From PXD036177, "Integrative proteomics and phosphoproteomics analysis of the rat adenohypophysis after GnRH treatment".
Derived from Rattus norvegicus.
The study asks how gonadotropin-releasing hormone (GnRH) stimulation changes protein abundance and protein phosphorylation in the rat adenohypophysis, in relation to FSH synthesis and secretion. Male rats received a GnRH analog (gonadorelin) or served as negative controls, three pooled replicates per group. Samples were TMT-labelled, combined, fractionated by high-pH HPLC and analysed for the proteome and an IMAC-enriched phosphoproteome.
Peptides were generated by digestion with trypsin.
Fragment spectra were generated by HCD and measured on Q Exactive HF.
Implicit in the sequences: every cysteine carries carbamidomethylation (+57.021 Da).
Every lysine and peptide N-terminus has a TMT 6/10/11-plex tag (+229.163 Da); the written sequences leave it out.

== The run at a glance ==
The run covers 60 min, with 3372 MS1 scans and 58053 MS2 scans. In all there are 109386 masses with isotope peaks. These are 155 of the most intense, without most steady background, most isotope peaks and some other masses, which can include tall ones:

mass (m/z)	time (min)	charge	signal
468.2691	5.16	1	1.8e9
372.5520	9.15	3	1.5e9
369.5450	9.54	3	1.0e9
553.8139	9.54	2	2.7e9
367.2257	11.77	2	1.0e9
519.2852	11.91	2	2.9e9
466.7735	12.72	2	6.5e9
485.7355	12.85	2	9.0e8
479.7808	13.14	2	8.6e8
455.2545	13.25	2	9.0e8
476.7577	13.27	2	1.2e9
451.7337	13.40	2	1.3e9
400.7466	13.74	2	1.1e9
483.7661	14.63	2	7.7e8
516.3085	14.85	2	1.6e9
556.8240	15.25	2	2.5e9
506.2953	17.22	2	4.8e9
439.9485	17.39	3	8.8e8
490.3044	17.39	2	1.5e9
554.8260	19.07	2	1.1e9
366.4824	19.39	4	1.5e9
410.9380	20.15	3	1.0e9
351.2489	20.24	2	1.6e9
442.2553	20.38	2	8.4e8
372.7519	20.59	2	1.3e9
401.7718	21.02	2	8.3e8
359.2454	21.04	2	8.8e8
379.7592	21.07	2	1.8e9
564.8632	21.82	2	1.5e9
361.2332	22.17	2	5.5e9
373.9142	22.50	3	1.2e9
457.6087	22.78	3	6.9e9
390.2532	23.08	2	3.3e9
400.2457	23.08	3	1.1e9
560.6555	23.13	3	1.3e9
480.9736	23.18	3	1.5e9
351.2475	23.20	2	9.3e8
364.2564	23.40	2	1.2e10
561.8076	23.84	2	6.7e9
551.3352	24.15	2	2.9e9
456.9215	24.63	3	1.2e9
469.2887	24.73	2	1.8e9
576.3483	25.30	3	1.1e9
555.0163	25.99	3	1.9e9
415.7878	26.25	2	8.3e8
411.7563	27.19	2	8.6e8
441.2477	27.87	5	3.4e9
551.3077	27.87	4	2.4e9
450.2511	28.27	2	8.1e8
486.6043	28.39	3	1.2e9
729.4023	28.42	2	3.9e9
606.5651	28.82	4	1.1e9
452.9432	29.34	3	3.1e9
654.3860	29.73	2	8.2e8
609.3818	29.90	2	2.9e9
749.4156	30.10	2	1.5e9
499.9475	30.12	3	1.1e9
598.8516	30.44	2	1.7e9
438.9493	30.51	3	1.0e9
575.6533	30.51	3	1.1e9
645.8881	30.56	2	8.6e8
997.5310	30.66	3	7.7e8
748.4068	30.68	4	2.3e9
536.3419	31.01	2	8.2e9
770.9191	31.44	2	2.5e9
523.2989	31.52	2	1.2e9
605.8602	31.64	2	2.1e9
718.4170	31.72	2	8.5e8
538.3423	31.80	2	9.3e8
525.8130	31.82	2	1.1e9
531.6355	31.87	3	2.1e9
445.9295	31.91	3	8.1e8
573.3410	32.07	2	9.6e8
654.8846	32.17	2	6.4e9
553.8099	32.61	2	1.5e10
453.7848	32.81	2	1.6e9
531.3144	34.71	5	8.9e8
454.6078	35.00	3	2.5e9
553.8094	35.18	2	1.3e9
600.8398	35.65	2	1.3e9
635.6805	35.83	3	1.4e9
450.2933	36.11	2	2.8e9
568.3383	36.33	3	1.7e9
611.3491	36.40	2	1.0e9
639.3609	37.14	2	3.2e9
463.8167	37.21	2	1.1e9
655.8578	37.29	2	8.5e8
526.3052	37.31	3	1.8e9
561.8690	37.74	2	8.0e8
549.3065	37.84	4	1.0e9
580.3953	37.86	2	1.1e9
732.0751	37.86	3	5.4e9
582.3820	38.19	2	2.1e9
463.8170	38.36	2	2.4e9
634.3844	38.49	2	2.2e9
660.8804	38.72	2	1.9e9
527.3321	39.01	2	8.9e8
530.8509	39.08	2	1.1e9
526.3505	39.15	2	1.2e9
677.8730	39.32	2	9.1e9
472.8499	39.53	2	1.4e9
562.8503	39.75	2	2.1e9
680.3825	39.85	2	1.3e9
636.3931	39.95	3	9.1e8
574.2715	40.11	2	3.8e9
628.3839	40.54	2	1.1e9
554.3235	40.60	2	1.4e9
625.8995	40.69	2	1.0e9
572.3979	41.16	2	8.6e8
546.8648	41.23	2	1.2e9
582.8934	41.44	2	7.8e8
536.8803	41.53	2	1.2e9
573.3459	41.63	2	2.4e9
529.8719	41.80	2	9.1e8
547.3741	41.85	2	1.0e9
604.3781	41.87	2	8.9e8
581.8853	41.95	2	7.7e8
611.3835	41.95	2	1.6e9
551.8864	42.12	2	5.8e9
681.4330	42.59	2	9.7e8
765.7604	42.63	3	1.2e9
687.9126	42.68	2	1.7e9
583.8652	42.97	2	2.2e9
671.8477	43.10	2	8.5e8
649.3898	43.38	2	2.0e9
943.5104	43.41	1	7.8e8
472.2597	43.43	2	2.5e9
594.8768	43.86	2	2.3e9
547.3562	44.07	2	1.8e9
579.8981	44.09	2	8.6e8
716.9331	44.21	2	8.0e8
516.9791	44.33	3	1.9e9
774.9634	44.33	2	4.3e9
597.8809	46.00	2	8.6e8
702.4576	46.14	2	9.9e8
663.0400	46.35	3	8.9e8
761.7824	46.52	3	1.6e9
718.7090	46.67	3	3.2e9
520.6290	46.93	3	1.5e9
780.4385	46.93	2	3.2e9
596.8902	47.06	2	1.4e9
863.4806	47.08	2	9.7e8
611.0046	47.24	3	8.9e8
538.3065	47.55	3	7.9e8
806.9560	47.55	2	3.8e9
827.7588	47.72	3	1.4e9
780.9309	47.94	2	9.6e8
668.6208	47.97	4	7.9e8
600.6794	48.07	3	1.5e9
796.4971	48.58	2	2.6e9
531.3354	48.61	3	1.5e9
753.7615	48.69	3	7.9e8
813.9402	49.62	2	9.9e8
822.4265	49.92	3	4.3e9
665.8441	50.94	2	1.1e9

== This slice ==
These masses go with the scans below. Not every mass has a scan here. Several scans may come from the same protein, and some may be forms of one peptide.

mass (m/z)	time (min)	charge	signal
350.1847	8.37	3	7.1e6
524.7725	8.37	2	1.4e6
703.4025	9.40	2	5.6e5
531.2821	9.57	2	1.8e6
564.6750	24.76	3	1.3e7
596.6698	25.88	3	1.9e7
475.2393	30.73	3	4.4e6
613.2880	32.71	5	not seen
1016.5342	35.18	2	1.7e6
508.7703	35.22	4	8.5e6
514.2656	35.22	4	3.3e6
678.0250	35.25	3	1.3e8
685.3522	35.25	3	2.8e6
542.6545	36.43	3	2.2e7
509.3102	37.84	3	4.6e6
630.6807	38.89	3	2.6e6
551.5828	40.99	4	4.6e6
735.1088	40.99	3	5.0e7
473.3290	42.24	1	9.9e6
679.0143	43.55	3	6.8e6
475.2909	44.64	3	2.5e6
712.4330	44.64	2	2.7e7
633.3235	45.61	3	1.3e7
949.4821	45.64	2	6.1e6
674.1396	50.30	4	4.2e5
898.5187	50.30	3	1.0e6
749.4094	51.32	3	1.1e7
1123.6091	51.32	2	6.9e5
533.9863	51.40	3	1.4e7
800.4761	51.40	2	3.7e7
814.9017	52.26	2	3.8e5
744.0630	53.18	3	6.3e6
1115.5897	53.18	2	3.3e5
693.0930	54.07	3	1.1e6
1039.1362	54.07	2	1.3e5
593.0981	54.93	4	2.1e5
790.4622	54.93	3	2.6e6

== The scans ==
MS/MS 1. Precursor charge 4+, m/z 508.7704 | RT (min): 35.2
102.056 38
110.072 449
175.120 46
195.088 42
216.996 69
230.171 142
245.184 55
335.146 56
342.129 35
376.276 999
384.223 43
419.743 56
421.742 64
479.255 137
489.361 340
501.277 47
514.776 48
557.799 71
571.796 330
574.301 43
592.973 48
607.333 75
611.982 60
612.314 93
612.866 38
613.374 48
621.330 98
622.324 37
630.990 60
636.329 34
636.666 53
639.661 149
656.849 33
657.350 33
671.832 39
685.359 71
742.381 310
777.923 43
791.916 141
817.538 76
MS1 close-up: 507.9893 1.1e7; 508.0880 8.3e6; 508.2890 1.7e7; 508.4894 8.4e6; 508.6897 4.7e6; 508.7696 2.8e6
Shortlist: {"LTWHAYPEDAENK": "very likely, 90%"}
Marked peaks: 376.276 = y1, 384.223 = b4^2, 419.743 = b5^2, 501.277 = b6^2, 671.832 = b9^2, 342.129 = PED internal, 102.056 = imm(E), 110.072 = imm(H), 230.171 = tag ion

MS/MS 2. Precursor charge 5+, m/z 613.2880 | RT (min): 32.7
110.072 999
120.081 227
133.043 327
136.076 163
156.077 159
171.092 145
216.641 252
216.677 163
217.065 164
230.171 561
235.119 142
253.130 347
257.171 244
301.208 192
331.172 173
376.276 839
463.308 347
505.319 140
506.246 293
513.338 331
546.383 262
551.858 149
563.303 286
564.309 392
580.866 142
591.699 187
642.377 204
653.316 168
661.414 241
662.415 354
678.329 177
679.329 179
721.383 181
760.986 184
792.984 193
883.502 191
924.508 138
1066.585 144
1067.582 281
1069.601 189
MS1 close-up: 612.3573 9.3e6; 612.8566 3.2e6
Shortlist: {"EM(+15.99)FCPEHGECICHICLVEHK picked at isotope +3": "long shot, 35%"}
Marked peaks: 376.276 = y1, 513.338 = y2, 257.171 = y2^2, 642.377 = y3, 506.246 = b2, 653.316 = b3, 110.072 = imm(H), 120.081 = imm(F), 133.043 = imm(C(cam)), 230.171 = tag ion

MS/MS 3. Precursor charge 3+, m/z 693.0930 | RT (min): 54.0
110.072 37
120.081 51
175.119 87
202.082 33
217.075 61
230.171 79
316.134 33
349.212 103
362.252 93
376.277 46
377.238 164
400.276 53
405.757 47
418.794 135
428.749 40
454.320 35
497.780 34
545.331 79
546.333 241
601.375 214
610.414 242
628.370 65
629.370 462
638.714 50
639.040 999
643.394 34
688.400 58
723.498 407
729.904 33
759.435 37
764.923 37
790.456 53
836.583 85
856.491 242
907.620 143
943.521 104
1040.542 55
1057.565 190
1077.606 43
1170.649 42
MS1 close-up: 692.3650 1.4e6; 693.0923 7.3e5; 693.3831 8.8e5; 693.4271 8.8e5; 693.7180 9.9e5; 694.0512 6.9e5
Shortlist: {"GLPLILAINSPATAEVIR": "near certain, 99%"}
Marked peaks: 175.119 = y1, 688.400 = y6, 759.435 = y7, 856.491 = y8, 428.749 = y8^2, 943.521 = y9, 1057.565 = y10, 1170.649 = y11, 400.276 = b2, 610.414 = b4, 723.498 = b5, 836.583 = b6, 907.620 = b7, 1040.542 = y10-NH3, 230.171 = tag ion

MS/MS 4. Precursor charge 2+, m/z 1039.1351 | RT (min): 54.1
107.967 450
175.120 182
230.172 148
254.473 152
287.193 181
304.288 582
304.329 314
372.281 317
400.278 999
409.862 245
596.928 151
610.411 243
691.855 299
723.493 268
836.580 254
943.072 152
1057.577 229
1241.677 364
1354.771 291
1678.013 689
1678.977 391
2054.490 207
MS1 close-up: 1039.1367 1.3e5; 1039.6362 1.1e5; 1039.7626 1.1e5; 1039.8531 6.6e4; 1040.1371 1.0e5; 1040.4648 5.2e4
The same neutral mass as scan 3, at another charge and at about the same time. Shared peaks include that scan's b2, b4, b5, b6, y1 and y10.
Shortlist: {"GLPLILAINSPATAEVIR": "very likely, 90%"}
Marked peaks: 175.120 = y1, 1057.577 = y10, 1241.677 = y12, 1354.771 = y13, 1678.013 = y16, 287.193 = b1, 400.278 = b2, 610.411 = b4, 723.493 = b5, 836.580 = b6, 372.281 = a2, 230.172 = tag ion

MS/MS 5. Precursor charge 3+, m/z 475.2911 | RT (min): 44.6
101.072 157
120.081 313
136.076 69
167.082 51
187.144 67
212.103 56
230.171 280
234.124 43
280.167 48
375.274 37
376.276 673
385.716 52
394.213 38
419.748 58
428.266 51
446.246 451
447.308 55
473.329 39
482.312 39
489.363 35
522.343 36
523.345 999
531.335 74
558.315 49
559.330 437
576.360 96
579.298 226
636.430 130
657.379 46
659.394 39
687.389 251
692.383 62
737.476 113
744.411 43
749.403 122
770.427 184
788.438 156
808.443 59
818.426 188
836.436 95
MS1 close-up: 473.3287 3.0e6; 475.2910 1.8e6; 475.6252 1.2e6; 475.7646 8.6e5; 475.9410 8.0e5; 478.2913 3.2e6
Shortlist: {"SEIQTLFK": "near certain, 99%"}
Marked peaks: 376.276 = y1, 523.345 = y2, 636.430 = y3, 737.476 = y4, 446.246 = b2, 559.330 = b3, 687.389 = b4, 788.438 = b5, 770.427 = b5-H2O, 531.335 = a3, 659.394 = a4, 101.072 = imm(Q), 120.081 = imm(F), 230.171 = tag ion

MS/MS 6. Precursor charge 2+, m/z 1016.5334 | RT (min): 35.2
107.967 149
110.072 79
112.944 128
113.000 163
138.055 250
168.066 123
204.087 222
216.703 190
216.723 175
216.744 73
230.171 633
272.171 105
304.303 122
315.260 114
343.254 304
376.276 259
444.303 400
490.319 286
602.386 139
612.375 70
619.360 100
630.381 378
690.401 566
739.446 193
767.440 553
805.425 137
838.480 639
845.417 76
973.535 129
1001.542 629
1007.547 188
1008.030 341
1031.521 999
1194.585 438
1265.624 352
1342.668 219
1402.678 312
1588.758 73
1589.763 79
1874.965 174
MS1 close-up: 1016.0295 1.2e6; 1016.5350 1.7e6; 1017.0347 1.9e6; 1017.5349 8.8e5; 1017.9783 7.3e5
Shortlist: {"LTWHAYPEDAENK": "near certain, 99%"}
Marked peaks: 376.276 = y1, 490.319 = y2, 619.360 = y3, 690.401 = y4, 805.425 = y5, 1031.521 = y7, 1194.585 = y8, 1265.624 = y9, 1402.678 = y10, 1588.758 = y11, 343.254 = b1, 444.303 = b2, 630.381 = b3, 767.440 = b4, 838.480 = b5, 1001.542 = b6, 1342.668 = b9, 612.375 = b3-H2O, 315.260 = a1, 602.386 = a3, 739.446 = a4, 110.072 = imm(H), 230.171 = tag ion, 1589.763 = y11 M+1

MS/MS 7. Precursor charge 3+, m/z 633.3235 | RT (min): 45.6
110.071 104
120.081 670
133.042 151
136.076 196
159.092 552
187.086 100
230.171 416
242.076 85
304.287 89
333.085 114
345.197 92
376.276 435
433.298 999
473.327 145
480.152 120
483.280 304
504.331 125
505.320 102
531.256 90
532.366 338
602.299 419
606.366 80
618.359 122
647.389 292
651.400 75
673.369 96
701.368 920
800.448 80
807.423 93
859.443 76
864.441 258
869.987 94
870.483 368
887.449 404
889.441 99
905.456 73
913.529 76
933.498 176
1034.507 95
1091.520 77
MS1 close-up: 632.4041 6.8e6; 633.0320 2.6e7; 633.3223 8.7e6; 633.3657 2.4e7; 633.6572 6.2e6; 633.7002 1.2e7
Shortlist: {"DGEAVWFGCDVGK": "near certain, 99%"}
Marked peaks: 376.276 = y1, 433.298 = y2, 532.366 = y3, 647.389 = y4, 807.423 = y5, 864.441 = y6, 345.197 = b1, 531.256 = b3, 602.299 = b4, 701.368 = b5, 887.449 = b6, 1034.507 = b7, 1091.520 = b8, 673.369 = a5, 333.085 = GCD internal, 480.152 = FGCD internal, 120.081 = imm(F), 133.042 = imm(C(cam)), 159.092 = imm(W), 230.171 = tag ion

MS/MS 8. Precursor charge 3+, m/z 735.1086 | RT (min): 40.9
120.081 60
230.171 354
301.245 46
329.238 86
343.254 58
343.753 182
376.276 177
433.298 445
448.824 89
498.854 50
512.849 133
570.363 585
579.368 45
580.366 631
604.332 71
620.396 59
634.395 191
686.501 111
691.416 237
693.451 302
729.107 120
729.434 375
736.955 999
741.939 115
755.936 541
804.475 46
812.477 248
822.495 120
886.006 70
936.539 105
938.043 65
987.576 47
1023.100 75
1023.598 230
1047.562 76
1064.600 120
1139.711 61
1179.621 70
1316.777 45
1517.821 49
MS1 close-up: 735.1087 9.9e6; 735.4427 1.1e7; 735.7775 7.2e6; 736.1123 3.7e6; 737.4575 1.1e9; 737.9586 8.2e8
Shortlist: {"VKPLQDQNELFGK": "near certain, 99%"}
Marked peaks: 376.276 = y1, 433.298 = y2, 580.366 = y3, 693.451 = y4, 822.495 = y5, 936.539 = y6, 1064.600 = y7, 1179.621 = y8, 1517.821 = y11, 938.043 = y12^2, 329.238 = b1, 686.501 = b2, 343.753 = b2^2, 448.824 = b4^2, 512.849 = b5^2, 1139.711 = b6, 570.363 = b6^2, 634.395 = b7^2, 691.416 = b8^2, 755.936 = b9^2, 812.477 = b10^2, 886.006 = b11^2, 804.475 = y5-H2O, 1047.562 = y7-NH3, 301.245 = a1, 729.107 = p-H2O^3, 729.434 = p-NH3^3, 120.081 = imm(F), 230.171 = tag ion

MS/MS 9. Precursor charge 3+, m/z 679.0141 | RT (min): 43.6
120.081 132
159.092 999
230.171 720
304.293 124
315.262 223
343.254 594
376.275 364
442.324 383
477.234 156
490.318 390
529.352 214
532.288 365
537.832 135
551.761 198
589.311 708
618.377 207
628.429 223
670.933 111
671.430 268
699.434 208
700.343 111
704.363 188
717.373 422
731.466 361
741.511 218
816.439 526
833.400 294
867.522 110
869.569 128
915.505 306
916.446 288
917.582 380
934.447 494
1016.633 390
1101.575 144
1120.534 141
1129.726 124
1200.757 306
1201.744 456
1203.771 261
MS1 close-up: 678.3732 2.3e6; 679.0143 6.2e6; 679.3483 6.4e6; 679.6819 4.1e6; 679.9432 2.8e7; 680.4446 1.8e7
Shortlist: {"SCLNETWVVQGPPYR": "near certain, 99%"}
Marked peaks: 532.288 = y4, 589.311 = y5, 717.373 = y6, 816.439 = y7, 915.505 = y8, 1101.575 = y9, 477.234 = b2, 704.363 = b4, 833.400 = b5, 934.447 = b6, 1120.534 = b7, 700.343 = y6-NH3, 916.446 = b6-H2O, 159.092 = imm(W), 230.171 = tag ion
Apparently also in the isolation window: LVSVLQNK/2 at m/z 679.94, with 376.275 = y1, 442.324 = b2, 490.318 = y2, 529.352 = b3, 618.377 = y3, 628.429 = b4, 731.466 = y4, 741.511 = b5, 869.569 = b6, 1016.633 = y7

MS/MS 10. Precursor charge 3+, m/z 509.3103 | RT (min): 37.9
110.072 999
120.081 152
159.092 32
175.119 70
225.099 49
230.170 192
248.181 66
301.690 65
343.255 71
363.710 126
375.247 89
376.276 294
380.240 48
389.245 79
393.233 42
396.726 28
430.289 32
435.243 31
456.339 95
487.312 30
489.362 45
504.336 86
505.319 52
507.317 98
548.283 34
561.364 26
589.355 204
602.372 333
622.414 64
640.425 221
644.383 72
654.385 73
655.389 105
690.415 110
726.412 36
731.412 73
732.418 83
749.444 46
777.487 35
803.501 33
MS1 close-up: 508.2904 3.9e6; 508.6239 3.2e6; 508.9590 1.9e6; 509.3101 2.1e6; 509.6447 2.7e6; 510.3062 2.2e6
Shortlist: {"IIPSHFPEK": "near certain, 99%"}
Marked peaks: 376.276 = y1, 505.319 = y2, 602.372 = y3, 301.690 = y3^2, 749.444 = y4, 343.255 = b1, 456.339 = b2, 640.425 = b4, 777.487 = b5, 389.245 = b5^2, 487.312 = y2-H2O, 732.418 = y4-NH3, 435.243 = y5-NH3^2, 622.414 = b4-H2O, 380.240 = b5-H2O^2, 225.099 = SH internal, 110.072 = imm(H), 120.081 = imm(F), 230.170 = tag ion

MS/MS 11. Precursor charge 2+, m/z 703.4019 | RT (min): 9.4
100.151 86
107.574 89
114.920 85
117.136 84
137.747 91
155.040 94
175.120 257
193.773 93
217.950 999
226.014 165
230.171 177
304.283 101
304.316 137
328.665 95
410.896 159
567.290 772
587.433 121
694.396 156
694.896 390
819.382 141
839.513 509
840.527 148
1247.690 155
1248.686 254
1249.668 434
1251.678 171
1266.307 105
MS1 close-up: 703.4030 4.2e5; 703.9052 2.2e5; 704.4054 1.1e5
Shortlist: {"KHDGSTFR": "likely, 80%"}
Marked peaks: 175.120 = y1, 567.290 = y5, 819.382 = y7, 587.433 = b1, 839.513 = b3, 694.396 = p-H2O^2, 694.896 = p-NH3^2, 230.171 = tag ion

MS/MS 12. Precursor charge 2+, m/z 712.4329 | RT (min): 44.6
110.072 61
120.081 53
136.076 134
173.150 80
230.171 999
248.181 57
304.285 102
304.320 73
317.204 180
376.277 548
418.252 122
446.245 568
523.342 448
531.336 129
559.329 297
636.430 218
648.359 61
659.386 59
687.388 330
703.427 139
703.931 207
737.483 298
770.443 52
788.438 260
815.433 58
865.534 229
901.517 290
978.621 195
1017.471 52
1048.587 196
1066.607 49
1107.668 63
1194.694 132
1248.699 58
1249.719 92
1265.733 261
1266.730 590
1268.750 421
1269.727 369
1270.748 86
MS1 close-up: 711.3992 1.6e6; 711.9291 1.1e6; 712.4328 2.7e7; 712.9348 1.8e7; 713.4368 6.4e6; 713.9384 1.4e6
Same neutral mass as scan 5, at another charge and at about the same time. The peaks in common include scan 5's b2, b3, b4, b5, y1, y2, y3 and y4.
Shortlist: {"SEIQTLFK": "near certain, 99%"}
Marked peaks: 376.277 = y1, 523.342 = y2, 636.430 = y3, 737.483 = y4, 865.534 = y5, 978.621 = y6, 1107.668 = y7, 317.204 = b1, 446.245 = b2, 559.329 = b3, 687.388 = b4, 788.438 = b5, 901.517 = b6, 1048.587 = b7, 418.252 = a2, 531.336 = a3, 703.427 = p-H2O^2, 120.081 = imm(F), 230.171 = tag ion, 703.931 = p-H2O^2 M+1

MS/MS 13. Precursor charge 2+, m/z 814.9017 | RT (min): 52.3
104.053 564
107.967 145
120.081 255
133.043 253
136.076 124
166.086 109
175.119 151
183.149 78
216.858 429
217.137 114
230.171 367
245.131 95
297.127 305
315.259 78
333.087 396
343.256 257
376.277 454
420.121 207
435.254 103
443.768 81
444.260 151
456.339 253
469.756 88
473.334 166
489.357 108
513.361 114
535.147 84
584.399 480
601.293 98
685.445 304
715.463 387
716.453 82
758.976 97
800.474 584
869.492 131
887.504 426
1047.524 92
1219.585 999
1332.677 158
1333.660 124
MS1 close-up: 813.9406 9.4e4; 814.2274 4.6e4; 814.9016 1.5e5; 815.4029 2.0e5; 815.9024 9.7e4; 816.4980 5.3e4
Shortlist: {"IIGATDSCGDLMF": "near certain, 99%"}
Marked peaks: 166.086 = y1, 297.127 = y2, 343.256 = b1, 456.339 = b2, 513.361 = b3, 584.399 = b4, 685.445 = b5, 800.474 = b6, 887.504 = b7, 1219.585 = b10, 1332.677 = b11, 869.492 = b7-H2O, 315.259 = a1, 217.137 = LM-CO internal, 245.131 = LM internal, 333.087 = CGD internal, 420.121 = DSCG internal, 104.053 = imm(M), 120.081 = imm(F), 133.043 = imm(C(cam)), 230.171 = tag ion

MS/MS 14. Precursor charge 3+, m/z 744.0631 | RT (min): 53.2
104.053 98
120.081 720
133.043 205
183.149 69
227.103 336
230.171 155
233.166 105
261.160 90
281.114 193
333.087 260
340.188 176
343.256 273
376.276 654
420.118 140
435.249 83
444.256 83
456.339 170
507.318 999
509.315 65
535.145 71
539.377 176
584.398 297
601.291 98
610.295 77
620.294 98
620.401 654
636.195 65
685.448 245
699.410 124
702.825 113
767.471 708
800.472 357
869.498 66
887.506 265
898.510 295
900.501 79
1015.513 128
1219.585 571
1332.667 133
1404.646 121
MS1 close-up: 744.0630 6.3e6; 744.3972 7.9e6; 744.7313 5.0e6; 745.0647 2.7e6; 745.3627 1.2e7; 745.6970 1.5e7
Relative to scan 13, the neutral mass is about 601.38 Da heavier. Recurring here: scan 13's b1, b2, b4, b5, b6, b7, b10 and b11. Moved by the same mass: scan 13's y1 to 767.471 (y4 here), y2 to 898.510 (y5 here).
Shortlist: {"IIGATDSCGDLMFLMK": "near certain, 99%"}
Marked peaks: 376.276 = y1, 507.318 = y2, 620.401 = y3, 767.471 = y4, 898.510 = y5, 343.256 = b1, 456.339 = b2, 584.398 = b4, 685.448 = b5, 800.472 = b6, 887.506 = b7, 1219.585 = b10, 1332.667 = b11, 869.498 = b7-H2O, 233.166 = FL-CO internal, 261.160 = FL internal, 333.087 = CGD internal, 420.118 = DSCG internal, 104.053 = imm(M), 120.081 = imm(F), 133.043 = imm(C(cam)), 230.171 = tag ion

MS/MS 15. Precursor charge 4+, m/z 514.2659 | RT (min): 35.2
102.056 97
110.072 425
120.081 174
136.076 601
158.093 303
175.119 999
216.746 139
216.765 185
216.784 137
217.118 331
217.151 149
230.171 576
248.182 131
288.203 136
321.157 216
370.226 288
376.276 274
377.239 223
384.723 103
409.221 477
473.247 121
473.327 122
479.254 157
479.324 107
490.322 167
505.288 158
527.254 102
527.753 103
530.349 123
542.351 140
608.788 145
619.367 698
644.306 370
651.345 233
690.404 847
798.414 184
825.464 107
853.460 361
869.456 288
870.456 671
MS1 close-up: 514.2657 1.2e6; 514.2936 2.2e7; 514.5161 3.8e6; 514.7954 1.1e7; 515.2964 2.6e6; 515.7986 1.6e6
Compared with scan 6, this peptide measures about 21.98 Da heavier. Shared peaks include scan 6's y1, y2, y3 and y4.
Shortlist: {"LTWHAYPEDAENK with a sodium ion in place of a proton (+21.982 Da); the site is not settled": "very likely, 90%"}
Marked peaks: 376.276 = y1, 490.322 = y2, 619.367 = y3, 690.404 = y4, 527.254 = y7^2, 608.788 = y8^2, 644.306 = y9^2, 102.056 = imm(E), 110.072 = imm(H), 136.076 = imm(Y), 230.171 = tag ion, 527.753 = y7^2 M+1

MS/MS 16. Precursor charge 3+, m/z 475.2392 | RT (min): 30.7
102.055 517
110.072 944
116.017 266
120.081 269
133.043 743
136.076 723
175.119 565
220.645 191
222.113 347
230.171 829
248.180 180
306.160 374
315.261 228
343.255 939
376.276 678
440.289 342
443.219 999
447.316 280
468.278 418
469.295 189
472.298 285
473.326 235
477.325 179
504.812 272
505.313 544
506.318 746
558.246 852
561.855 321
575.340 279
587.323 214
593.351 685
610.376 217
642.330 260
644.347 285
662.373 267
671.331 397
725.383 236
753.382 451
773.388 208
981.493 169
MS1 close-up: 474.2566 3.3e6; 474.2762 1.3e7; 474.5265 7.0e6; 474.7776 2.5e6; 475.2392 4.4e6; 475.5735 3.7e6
Shortlist: {"LYSCLDHMR": "near certain, 99%"}
Marked peaks: 175.119 = y1, 306.160 = y2, 443.219 = y3, 222.113 = y3^2, 558.246 = y4, 671.331 = y5, 343.255 = b1, 506.318 = b2, 593.351 = b3, 753.382 = b4, 981.493 = b6, 575.340 = b3-H2O, 315.261 = a1, 725.383 = a4, 110.072 = imm(H), 133.043 = imm(C(cam)), 136.076 = imm(Y), 230.171 = tag ion

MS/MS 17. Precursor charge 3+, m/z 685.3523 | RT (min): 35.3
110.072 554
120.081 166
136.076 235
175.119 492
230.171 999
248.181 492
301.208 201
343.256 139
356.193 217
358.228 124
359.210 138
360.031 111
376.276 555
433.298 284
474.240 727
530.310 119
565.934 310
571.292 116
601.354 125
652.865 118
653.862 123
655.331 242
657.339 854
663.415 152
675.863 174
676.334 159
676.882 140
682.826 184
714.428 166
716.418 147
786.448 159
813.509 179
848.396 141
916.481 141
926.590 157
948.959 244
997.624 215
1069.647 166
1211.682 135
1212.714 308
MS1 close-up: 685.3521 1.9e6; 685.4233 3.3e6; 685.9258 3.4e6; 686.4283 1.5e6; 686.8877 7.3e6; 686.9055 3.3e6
Shortlist: unidentified

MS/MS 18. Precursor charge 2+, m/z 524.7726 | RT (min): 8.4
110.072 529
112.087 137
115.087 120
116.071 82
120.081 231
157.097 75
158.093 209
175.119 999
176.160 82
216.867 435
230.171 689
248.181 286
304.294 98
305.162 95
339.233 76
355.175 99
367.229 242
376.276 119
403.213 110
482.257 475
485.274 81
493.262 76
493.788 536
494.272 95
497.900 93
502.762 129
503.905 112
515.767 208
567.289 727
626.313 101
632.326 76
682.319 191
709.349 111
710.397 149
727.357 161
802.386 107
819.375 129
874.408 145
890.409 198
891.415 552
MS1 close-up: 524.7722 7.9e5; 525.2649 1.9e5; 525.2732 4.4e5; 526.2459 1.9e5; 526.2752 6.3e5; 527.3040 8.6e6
Shortlist: {"HDGSTFR": "near certain, 98%"}
Marked peaks: 175.119 = y1, 567.289 = y5, 682.319 = y6, 367.229 = b1, 482.257 = b2, 626.313 = b4, 727.357 = b5, 158.093 = y1-NH3, 305.162 = y2-NH3, 709.349 = b5-H2O, 355.175 = b5-H2O^2, 339.233 = a1, 515.767 = p-H2O^2, 110.072 = imm(H), 112.087 = imm(R-NH3), 120.081 = imm(F), 230.171 = tag ion

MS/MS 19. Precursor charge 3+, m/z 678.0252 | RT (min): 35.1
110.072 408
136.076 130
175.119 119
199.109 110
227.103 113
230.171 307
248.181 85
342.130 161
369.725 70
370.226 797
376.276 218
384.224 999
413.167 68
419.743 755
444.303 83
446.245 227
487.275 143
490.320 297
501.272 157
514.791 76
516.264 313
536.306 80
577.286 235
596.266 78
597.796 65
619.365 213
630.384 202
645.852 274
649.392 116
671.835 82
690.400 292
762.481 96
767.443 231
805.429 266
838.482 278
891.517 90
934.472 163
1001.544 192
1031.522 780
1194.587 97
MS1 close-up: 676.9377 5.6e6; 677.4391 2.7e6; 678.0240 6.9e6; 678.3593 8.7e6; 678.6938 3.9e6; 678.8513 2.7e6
The same neutral mass as scan 1, at another charge and at about the same time. The peaks in common include that scan's b4^2, b5^2, b6^2, b9^2 and y1.
Shortlist: {"LTWHAYPEDAENK": "near certain, 99%"}
Marked peaks: 376.276 = y1, 490.320 = y2, 619.365 = y3, 690.400 = y4, 805.429 = y5, 934.472 = y6, 1031.522 = y7, 516.264 = y7^2, 1194.587 = y8, 597.796 = y8^2, 444.303 = b2, 630.384 = b3, 767.443 = b4, 384.224 = b4^2, 838.482 = b5, 419.743 = b5^2, 1001.544 = b6, 501.272 = b6^2, 671.835 = b9^2, 199.109 = PE-CO internal, 227.103 = PE internal, 342.130 = PED internal, 413.167 = PEDA internal, 110.072 = imm(H), 136.076 = imm(Y), 230.171 = tag ion

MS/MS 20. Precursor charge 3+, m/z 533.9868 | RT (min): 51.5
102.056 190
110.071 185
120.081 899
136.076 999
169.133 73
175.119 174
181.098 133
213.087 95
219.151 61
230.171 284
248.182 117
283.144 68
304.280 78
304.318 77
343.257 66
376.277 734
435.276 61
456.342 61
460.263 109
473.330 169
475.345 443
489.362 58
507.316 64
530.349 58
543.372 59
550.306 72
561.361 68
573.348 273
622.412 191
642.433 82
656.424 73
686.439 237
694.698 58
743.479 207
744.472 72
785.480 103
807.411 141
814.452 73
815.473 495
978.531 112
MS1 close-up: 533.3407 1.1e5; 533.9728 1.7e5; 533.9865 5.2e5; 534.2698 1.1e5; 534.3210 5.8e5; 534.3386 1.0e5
Shortlist: {"TELLEYFVK": "near certain, 99%"}
Marked peaks: 376.277 = y1, 475.345 = y2, 622.412 = y3, 785.480 = y4, 460.263 = b2, 573.348 = b3, 686.439 = b4, 815.473 = b5, 978.531 = b6, 102.056 = imm(E), 120.081 = imm(F), 136.076 = imm(Y), 230.171 = tag ion

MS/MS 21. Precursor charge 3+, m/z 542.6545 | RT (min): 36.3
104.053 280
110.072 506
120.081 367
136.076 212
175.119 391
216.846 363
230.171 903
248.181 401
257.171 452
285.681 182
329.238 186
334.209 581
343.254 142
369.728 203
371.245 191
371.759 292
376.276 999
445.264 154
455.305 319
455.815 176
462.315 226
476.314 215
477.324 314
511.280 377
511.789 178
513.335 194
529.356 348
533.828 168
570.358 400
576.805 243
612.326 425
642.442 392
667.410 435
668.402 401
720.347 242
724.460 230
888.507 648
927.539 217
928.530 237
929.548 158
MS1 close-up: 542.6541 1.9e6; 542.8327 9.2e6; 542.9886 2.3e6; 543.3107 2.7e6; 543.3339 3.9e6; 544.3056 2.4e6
Shortlist: {"VVTLMDAPGHK": "near certain, 99%"}
Marked peaks: 376.276 = y1, 513.335 = y2, 257.171 = y2^2, 570.358 = y3, 285.681 = y3^2, 667.410 = y4, 334.209 = y4^2, 369.728 = y5^2, 329.238 = b1, 529.356 = b3, 642.442 = b4, 888.507 = b6, 104.053 = imm(M), 110.072 = imm(H), 230.171 = tag ion

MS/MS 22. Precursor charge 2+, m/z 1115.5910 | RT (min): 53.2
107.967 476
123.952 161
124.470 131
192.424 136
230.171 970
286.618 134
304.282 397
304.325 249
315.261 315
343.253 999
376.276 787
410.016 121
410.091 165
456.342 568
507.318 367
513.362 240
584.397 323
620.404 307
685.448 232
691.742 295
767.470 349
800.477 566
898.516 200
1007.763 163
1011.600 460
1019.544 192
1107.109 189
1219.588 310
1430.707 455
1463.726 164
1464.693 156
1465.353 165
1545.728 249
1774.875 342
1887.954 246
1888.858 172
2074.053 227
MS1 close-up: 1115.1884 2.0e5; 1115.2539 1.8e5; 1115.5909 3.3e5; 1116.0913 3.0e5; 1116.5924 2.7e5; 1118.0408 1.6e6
The same neutral mass as scan 14, at another charge and at about the same time. Shared peaks include that scan's b5, b6, b10, y1, y2, y3, y4 and y5.
Shortlist: {"IIGATDSCGDLMFLMK": "near certain, 99%"}
Marked peaks: 376.276 = y1, 507.318 = y2, 620.404 = y3, 767.470 = y4, 898.516 = y5, 1011.600 = y6, 1430.707 = y10, 1545.728 = y11, 1887.954 = y15, 343.253 = b1, 456.342 = b2, 513.362 = b3, 584.397 = b4, 685.448 = b5, 800.477 = b6, 1219.588 = b10, 1463.726 = b12, 315.261 = a1, 230.171 = tag ion

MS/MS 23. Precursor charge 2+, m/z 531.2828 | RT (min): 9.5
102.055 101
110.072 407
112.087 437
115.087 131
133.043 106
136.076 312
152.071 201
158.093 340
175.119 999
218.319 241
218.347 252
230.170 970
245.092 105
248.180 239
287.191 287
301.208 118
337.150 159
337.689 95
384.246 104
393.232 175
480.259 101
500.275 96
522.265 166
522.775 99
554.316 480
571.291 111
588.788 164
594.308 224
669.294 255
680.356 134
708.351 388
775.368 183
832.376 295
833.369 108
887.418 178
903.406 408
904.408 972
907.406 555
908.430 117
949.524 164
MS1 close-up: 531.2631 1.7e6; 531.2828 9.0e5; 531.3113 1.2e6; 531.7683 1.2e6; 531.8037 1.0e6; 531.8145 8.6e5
Shortlist: no peptide assigned

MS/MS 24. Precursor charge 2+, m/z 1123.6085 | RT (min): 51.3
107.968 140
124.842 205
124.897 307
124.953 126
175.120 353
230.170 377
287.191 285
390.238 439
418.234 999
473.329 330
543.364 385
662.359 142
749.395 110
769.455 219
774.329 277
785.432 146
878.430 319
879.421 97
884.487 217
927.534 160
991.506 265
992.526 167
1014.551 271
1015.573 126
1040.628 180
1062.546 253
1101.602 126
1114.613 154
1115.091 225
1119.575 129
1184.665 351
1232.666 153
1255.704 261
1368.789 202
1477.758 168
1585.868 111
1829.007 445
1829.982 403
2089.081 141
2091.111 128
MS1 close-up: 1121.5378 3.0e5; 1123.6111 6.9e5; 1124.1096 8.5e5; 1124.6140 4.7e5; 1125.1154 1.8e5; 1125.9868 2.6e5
Shortlist: {"GMPFSELAGLSGTPEGLVVR": "near certain, 99%"}
Marked peaks: 175.120 = y1, 543.364 = y5, 769.455 = y7, 927.534 = y9, 1014.551 = y10, 1184.665 = y12, 1255.704 = y13, 1368.789 = y14, 1829.007 = y18, 287.191 = b1, 418.234 = b2, 662.359 = b4, 749.395 = b5, 878.430 = b6, 991.506 = b7, 1062.546 = b8, 1119.575 = b9, 1232.666 = b10, 1477.758 = b13, 390.238 = a2, 1114.613 = p-H2O^2, 1115.091 = p-NH3^2, 230.170 = tag ion

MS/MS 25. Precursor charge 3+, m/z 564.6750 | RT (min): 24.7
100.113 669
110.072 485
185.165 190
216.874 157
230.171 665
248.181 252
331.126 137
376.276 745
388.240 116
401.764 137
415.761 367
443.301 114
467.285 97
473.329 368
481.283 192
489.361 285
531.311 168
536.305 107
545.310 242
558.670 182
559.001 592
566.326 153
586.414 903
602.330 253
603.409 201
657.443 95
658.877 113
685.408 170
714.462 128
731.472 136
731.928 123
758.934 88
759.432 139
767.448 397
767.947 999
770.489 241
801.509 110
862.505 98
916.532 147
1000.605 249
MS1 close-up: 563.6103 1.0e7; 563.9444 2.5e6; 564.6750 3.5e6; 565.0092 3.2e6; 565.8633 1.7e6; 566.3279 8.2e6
Shortlist: {"KNEMQNLK": "near certain, 99%"}
Marked peaks: 376.276 = y1, 489.361 = y2, 603.409 = y3, 731.472 = y4, 862.505 = y5, 415.761 = b3^2, 481.283 = b4^2, 545.310 = b5^2, 602.330 = b6^2, 658.877 = b7^2, 536.305 = b5-H2O^2, 558.670 = p-H2O^3, 559.001 = p-NH3^3, 230.171 = tag ion

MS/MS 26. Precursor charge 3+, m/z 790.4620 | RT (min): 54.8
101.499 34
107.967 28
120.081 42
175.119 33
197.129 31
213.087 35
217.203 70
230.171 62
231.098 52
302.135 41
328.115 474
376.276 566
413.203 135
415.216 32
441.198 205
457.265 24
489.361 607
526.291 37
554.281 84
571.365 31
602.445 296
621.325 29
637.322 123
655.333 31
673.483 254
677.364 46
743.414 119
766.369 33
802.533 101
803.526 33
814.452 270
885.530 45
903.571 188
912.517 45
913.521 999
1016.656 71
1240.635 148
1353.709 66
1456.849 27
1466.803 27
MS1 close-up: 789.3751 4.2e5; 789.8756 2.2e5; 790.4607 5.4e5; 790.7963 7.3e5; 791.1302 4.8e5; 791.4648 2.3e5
Shortlist: {"EVLGDAVPDDILTEAILK": "near certain, 99%"}
Marked peaks: 376.276 = y1, 489.361 = y2, 602.445 = y3, 673.483 = y4, 903.571 = y6, 1016.656 = y7, 1456.849 = y11, 571.365 = b3, 743.414 = b5, 814.452 = b6, 913.521 = b7, 1240.635 = b10, 1353.709 = b11, 1466.803 = b12, 885.530 = a7, 197.129 = VP internal, 213.087 = PD internal, 231.098 = TE internal, 302.135 = TEA internal, 328.115 = PDD internal, 415.216 = LTEA internal, 441.198 = PDDI internal, 457.265 = ILTE internal, 554.281 = PDDIL internal, 655.333 = PDDILT internal, 230.171 = tag ion

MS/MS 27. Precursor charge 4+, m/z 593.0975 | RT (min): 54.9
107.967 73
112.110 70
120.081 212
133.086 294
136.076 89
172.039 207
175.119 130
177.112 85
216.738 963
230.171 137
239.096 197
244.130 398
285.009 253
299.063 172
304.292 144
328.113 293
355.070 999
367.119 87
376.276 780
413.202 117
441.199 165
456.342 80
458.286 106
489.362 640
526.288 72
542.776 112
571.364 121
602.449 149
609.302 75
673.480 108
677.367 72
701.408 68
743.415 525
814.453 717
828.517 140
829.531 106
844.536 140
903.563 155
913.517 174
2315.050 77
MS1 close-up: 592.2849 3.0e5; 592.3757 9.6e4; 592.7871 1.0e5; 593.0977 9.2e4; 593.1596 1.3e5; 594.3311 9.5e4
Same neutral mass as scan 26, in a different charge state and at about the same time. The peaks in common include scan 26's b5, b6, b7, y1, y2, y3, y4 and y6.
Shortlist: {"EVLGDAVPDDILTEAILK": "near certain, 99%"}
Marked peaks: 376.276 = y1, 489.362 = y2, 602.449 = y3, 673.480 = y4, 903.563 = y6, 458.286 = b2, 571.364 = b3, 743.415 = b5, 814.453 = b6, 913.517 = b7, 328.113 = PDD internal, 441.199 = PDDI internal, 230.171 = tag ion

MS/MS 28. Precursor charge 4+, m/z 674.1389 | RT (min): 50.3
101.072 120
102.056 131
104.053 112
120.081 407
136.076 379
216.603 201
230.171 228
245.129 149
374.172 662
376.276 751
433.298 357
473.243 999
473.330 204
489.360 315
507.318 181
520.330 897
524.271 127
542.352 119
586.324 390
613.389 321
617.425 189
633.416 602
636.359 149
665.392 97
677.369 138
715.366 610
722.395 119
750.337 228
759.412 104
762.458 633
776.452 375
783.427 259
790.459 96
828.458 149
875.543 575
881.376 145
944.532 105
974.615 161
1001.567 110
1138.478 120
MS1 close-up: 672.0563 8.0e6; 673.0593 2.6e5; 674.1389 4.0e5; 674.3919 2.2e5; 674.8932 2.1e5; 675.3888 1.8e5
Shortlist: {"LAQAYPAGPPTLDPINDLQLK": "very likely, 90%"}
Marked peaks: 376.276 = y1, 489.360 = y2, 617.425 = y3, 542.352 = b3, 613.389 = b4, 776.452 = b5, 944.532 = b7, 1001.567 = b8, 524.271 = PPTLD internal, 101.072 = imm(Q), 136.076 = imm(Y), 230.171 = tag ion

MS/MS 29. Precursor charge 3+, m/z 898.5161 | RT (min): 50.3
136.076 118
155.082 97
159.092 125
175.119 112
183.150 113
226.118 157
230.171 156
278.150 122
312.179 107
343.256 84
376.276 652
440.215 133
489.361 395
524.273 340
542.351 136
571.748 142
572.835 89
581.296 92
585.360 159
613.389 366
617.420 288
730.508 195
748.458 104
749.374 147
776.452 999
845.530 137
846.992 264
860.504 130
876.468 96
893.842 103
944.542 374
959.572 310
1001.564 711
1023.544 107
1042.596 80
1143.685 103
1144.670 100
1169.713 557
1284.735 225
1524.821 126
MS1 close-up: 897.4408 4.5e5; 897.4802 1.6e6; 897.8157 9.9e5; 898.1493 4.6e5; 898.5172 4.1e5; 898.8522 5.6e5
The same neutral mass as scan 28, at another charge and at about the same time. Recurring here: that scan's b3, b4, b5, b7, b8, y1, y2 and y3.
Shortlist: {"LAQAYPAGPPTLDPINDLQLK": "near certain, 99%"}
Marked peaks: 376.276 = y1, 489.361 = y2, 617.420 = y3, 730.508 = y4, 845.530 = y5, 959.572 = y6, 1169.713 = y8, 585.360 = y8^2, 1284.735 = y9, 846.992 = y13^2, 343.256 = b1, 542.351 = b3, 613.389 = b4, 776.452 = b5, 944.542 = b7, 1001.564 = b8, 1524.821 = b13, 748.458 = a5, 155.082 = GP internal, 226.118 = PAG internal, 440.215 = DPIN internal, 524.273 = PPTLD internal, 136.076 = imm(Y), 230.171 = tag ion

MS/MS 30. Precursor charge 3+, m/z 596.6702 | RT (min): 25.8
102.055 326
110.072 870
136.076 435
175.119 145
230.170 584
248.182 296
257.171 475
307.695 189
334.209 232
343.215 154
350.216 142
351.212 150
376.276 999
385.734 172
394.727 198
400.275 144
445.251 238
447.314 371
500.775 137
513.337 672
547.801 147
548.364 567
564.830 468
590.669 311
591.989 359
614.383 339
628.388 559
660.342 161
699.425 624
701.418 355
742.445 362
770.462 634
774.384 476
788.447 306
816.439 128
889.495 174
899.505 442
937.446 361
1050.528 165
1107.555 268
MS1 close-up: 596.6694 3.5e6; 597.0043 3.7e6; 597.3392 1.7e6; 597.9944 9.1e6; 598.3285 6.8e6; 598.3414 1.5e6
Shortlist: {"AVIDAAETSSTHK": "near certain, 99%"}
Marked peaks: 376.276 = y1, 513.337 = y2, 257.171 = y2^2, 614.383 = y3, 307.695 = y3^2, 701.418 = y4, 351.212 = y4^2, 788.447 = y5, 394.727 = y5^2, 889.495 = y6, 445.251 = y6^2, 400.275 = b2, 628.388 = b4, 699.425 = b5, 770.462 = b6, 899.505 = b7, 590.669 = p-H2O^3, 102.055 = imm(E), 110.072 = imm(H), 230.170 = tag ion

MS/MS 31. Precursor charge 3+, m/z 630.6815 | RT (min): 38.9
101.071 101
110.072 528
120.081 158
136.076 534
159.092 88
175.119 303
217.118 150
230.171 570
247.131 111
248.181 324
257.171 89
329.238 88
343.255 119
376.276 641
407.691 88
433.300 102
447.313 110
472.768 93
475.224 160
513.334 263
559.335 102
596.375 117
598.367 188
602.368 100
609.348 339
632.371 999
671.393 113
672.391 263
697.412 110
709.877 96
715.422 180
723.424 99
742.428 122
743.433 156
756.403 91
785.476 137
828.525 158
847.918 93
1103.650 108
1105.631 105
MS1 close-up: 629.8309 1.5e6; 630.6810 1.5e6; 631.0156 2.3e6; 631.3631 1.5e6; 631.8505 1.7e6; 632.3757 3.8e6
Shortlist: {"SPVTTLLECM(+15.99)HK": "very likely, 90%"}
Marked peaks: 376.276 = y1, 513.334 = y2, 257.171 = y2^2, 475.224 = y5^2, 715.422 = b5, 596.375 = y3-CH4SO, 756.403 = y4-CH4SO, 697.412 = b5-H2O, 609.348 = p-CH4SO^3, 110.072 = imm(H), 230.171 = tag ion

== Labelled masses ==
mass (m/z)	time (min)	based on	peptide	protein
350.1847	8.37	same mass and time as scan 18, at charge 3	HDGSTFR	Skic2
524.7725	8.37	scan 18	HDGSTFR	Skic2
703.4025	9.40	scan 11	KHDGSTFR (uncertain)	Skic2, if the peptide is right
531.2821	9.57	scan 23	unlabelled	-
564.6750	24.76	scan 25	KNEMQNLK	Trim25
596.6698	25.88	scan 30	AVIDAAETSSTHK	Trim25
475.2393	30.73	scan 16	LYSCLDHMR	Hbs1l
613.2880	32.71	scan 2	EM(+15.99)FCPEHGECICHICLVEHK picked at isotope +3 (only a guess)	Trim25, if the peptide is right
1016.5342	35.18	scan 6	LTWHAYPEDAENK	Cbx5
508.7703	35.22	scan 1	LTWHAYPEDAENK	Cbx5
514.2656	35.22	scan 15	LTWHAYPEDAENK + a sodium ion in place of a proton (+21.982 Da) (site open)	Cbx5
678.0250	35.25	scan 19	LTWHAYPEDAENK	Cbx5
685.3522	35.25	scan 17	unlabelled	-
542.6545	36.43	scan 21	VVTLMDAPGHK	Hbs1l
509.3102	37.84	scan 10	IIPSHFPEK	Rel
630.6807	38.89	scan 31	SPVTTLLECM(+15.99)HK	Adar
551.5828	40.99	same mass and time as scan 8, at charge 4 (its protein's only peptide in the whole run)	VKPLQDQNELFGK	Sf3a3 (rests on one peptide)
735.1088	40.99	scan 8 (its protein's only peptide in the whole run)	VKPLQDQNELFGK	Sf3a3 (rests on one peptide)
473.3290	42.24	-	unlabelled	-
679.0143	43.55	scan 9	SCLNETWVVQGPPYR	Trim25
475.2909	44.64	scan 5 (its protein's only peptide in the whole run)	SEIQTLFK	Arfgap2 (rests on one peptide)
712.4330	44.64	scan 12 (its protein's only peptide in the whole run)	SEIQTLFK	Arfgap2 (rests on one peptide)
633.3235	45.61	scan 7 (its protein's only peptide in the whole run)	DGEAVWFGCDVGK	Blmh (rests on one peptide)
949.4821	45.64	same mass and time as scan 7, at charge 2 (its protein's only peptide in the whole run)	DGEAVWFGCDVGK	Blmh (rests on one peptide)
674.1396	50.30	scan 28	LAQAYPAGPPTLDPINDLQLK	Skic2
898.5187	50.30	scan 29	LAQAYPAGPPTLDPINDLQLK	Skic2
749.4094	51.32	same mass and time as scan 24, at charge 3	GMPFSELAGLSGTPEGLVVR	Skic2
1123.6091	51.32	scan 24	GMPFSELAGLSGTPEGLVVR	Skic2
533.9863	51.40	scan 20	TELLEYFVK	Trim25
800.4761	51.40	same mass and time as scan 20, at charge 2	TELLEYFVK	Trim25
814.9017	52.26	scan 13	IIGATDSCGDLMF	Cbx5
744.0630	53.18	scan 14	IIGATDSCGDLMFLMK	Cbx5
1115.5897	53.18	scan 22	IIGATDSCGDLMFLMK	Cbx5
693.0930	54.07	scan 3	GLPLILAINSPATAEVIR	Aox3
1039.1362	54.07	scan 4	GLPLILAINSPATAEVIR	Aox3
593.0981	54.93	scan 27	EVLGDAVPDDILTEAILK	Hbs1l
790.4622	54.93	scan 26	EVLGDAVPDDILTEAILK	Hbs1l

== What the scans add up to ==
- Scans 1, 6, 13, 14, 15, 19 and 22: 3 peptides of Cbx5 protein (Cbx5, B2RYU7). These scans cover residues 126-141 and 172-184 of its 191 residues.
- Scans 9, 20, 25 and 30: 4 peptides of E3 ubiquitin/ISG15 ligase TRIM25 (Trim25, Q6P7B3). These scans cover residues 35-49, 249-261, 284-291 and 464-472 of its 643 residues. Scan 2 may belong here too.
- Scans 16, 21, 26 and 27: 3 peptides of HBS1-like protein (Hbs1l, Q6AXM7). These scans cover residues 77-103 and 334-344 of its 679 residues.
- Scans 18, 24, 28 and 29: 3 peptides of SKI2 subunit of superkiller complex (Skic2, A0ABK0KVJ4). These scans cover residues 681-687, 969-989 and 1177-1196 of its 1244 residues. Scan 11 may belong here too.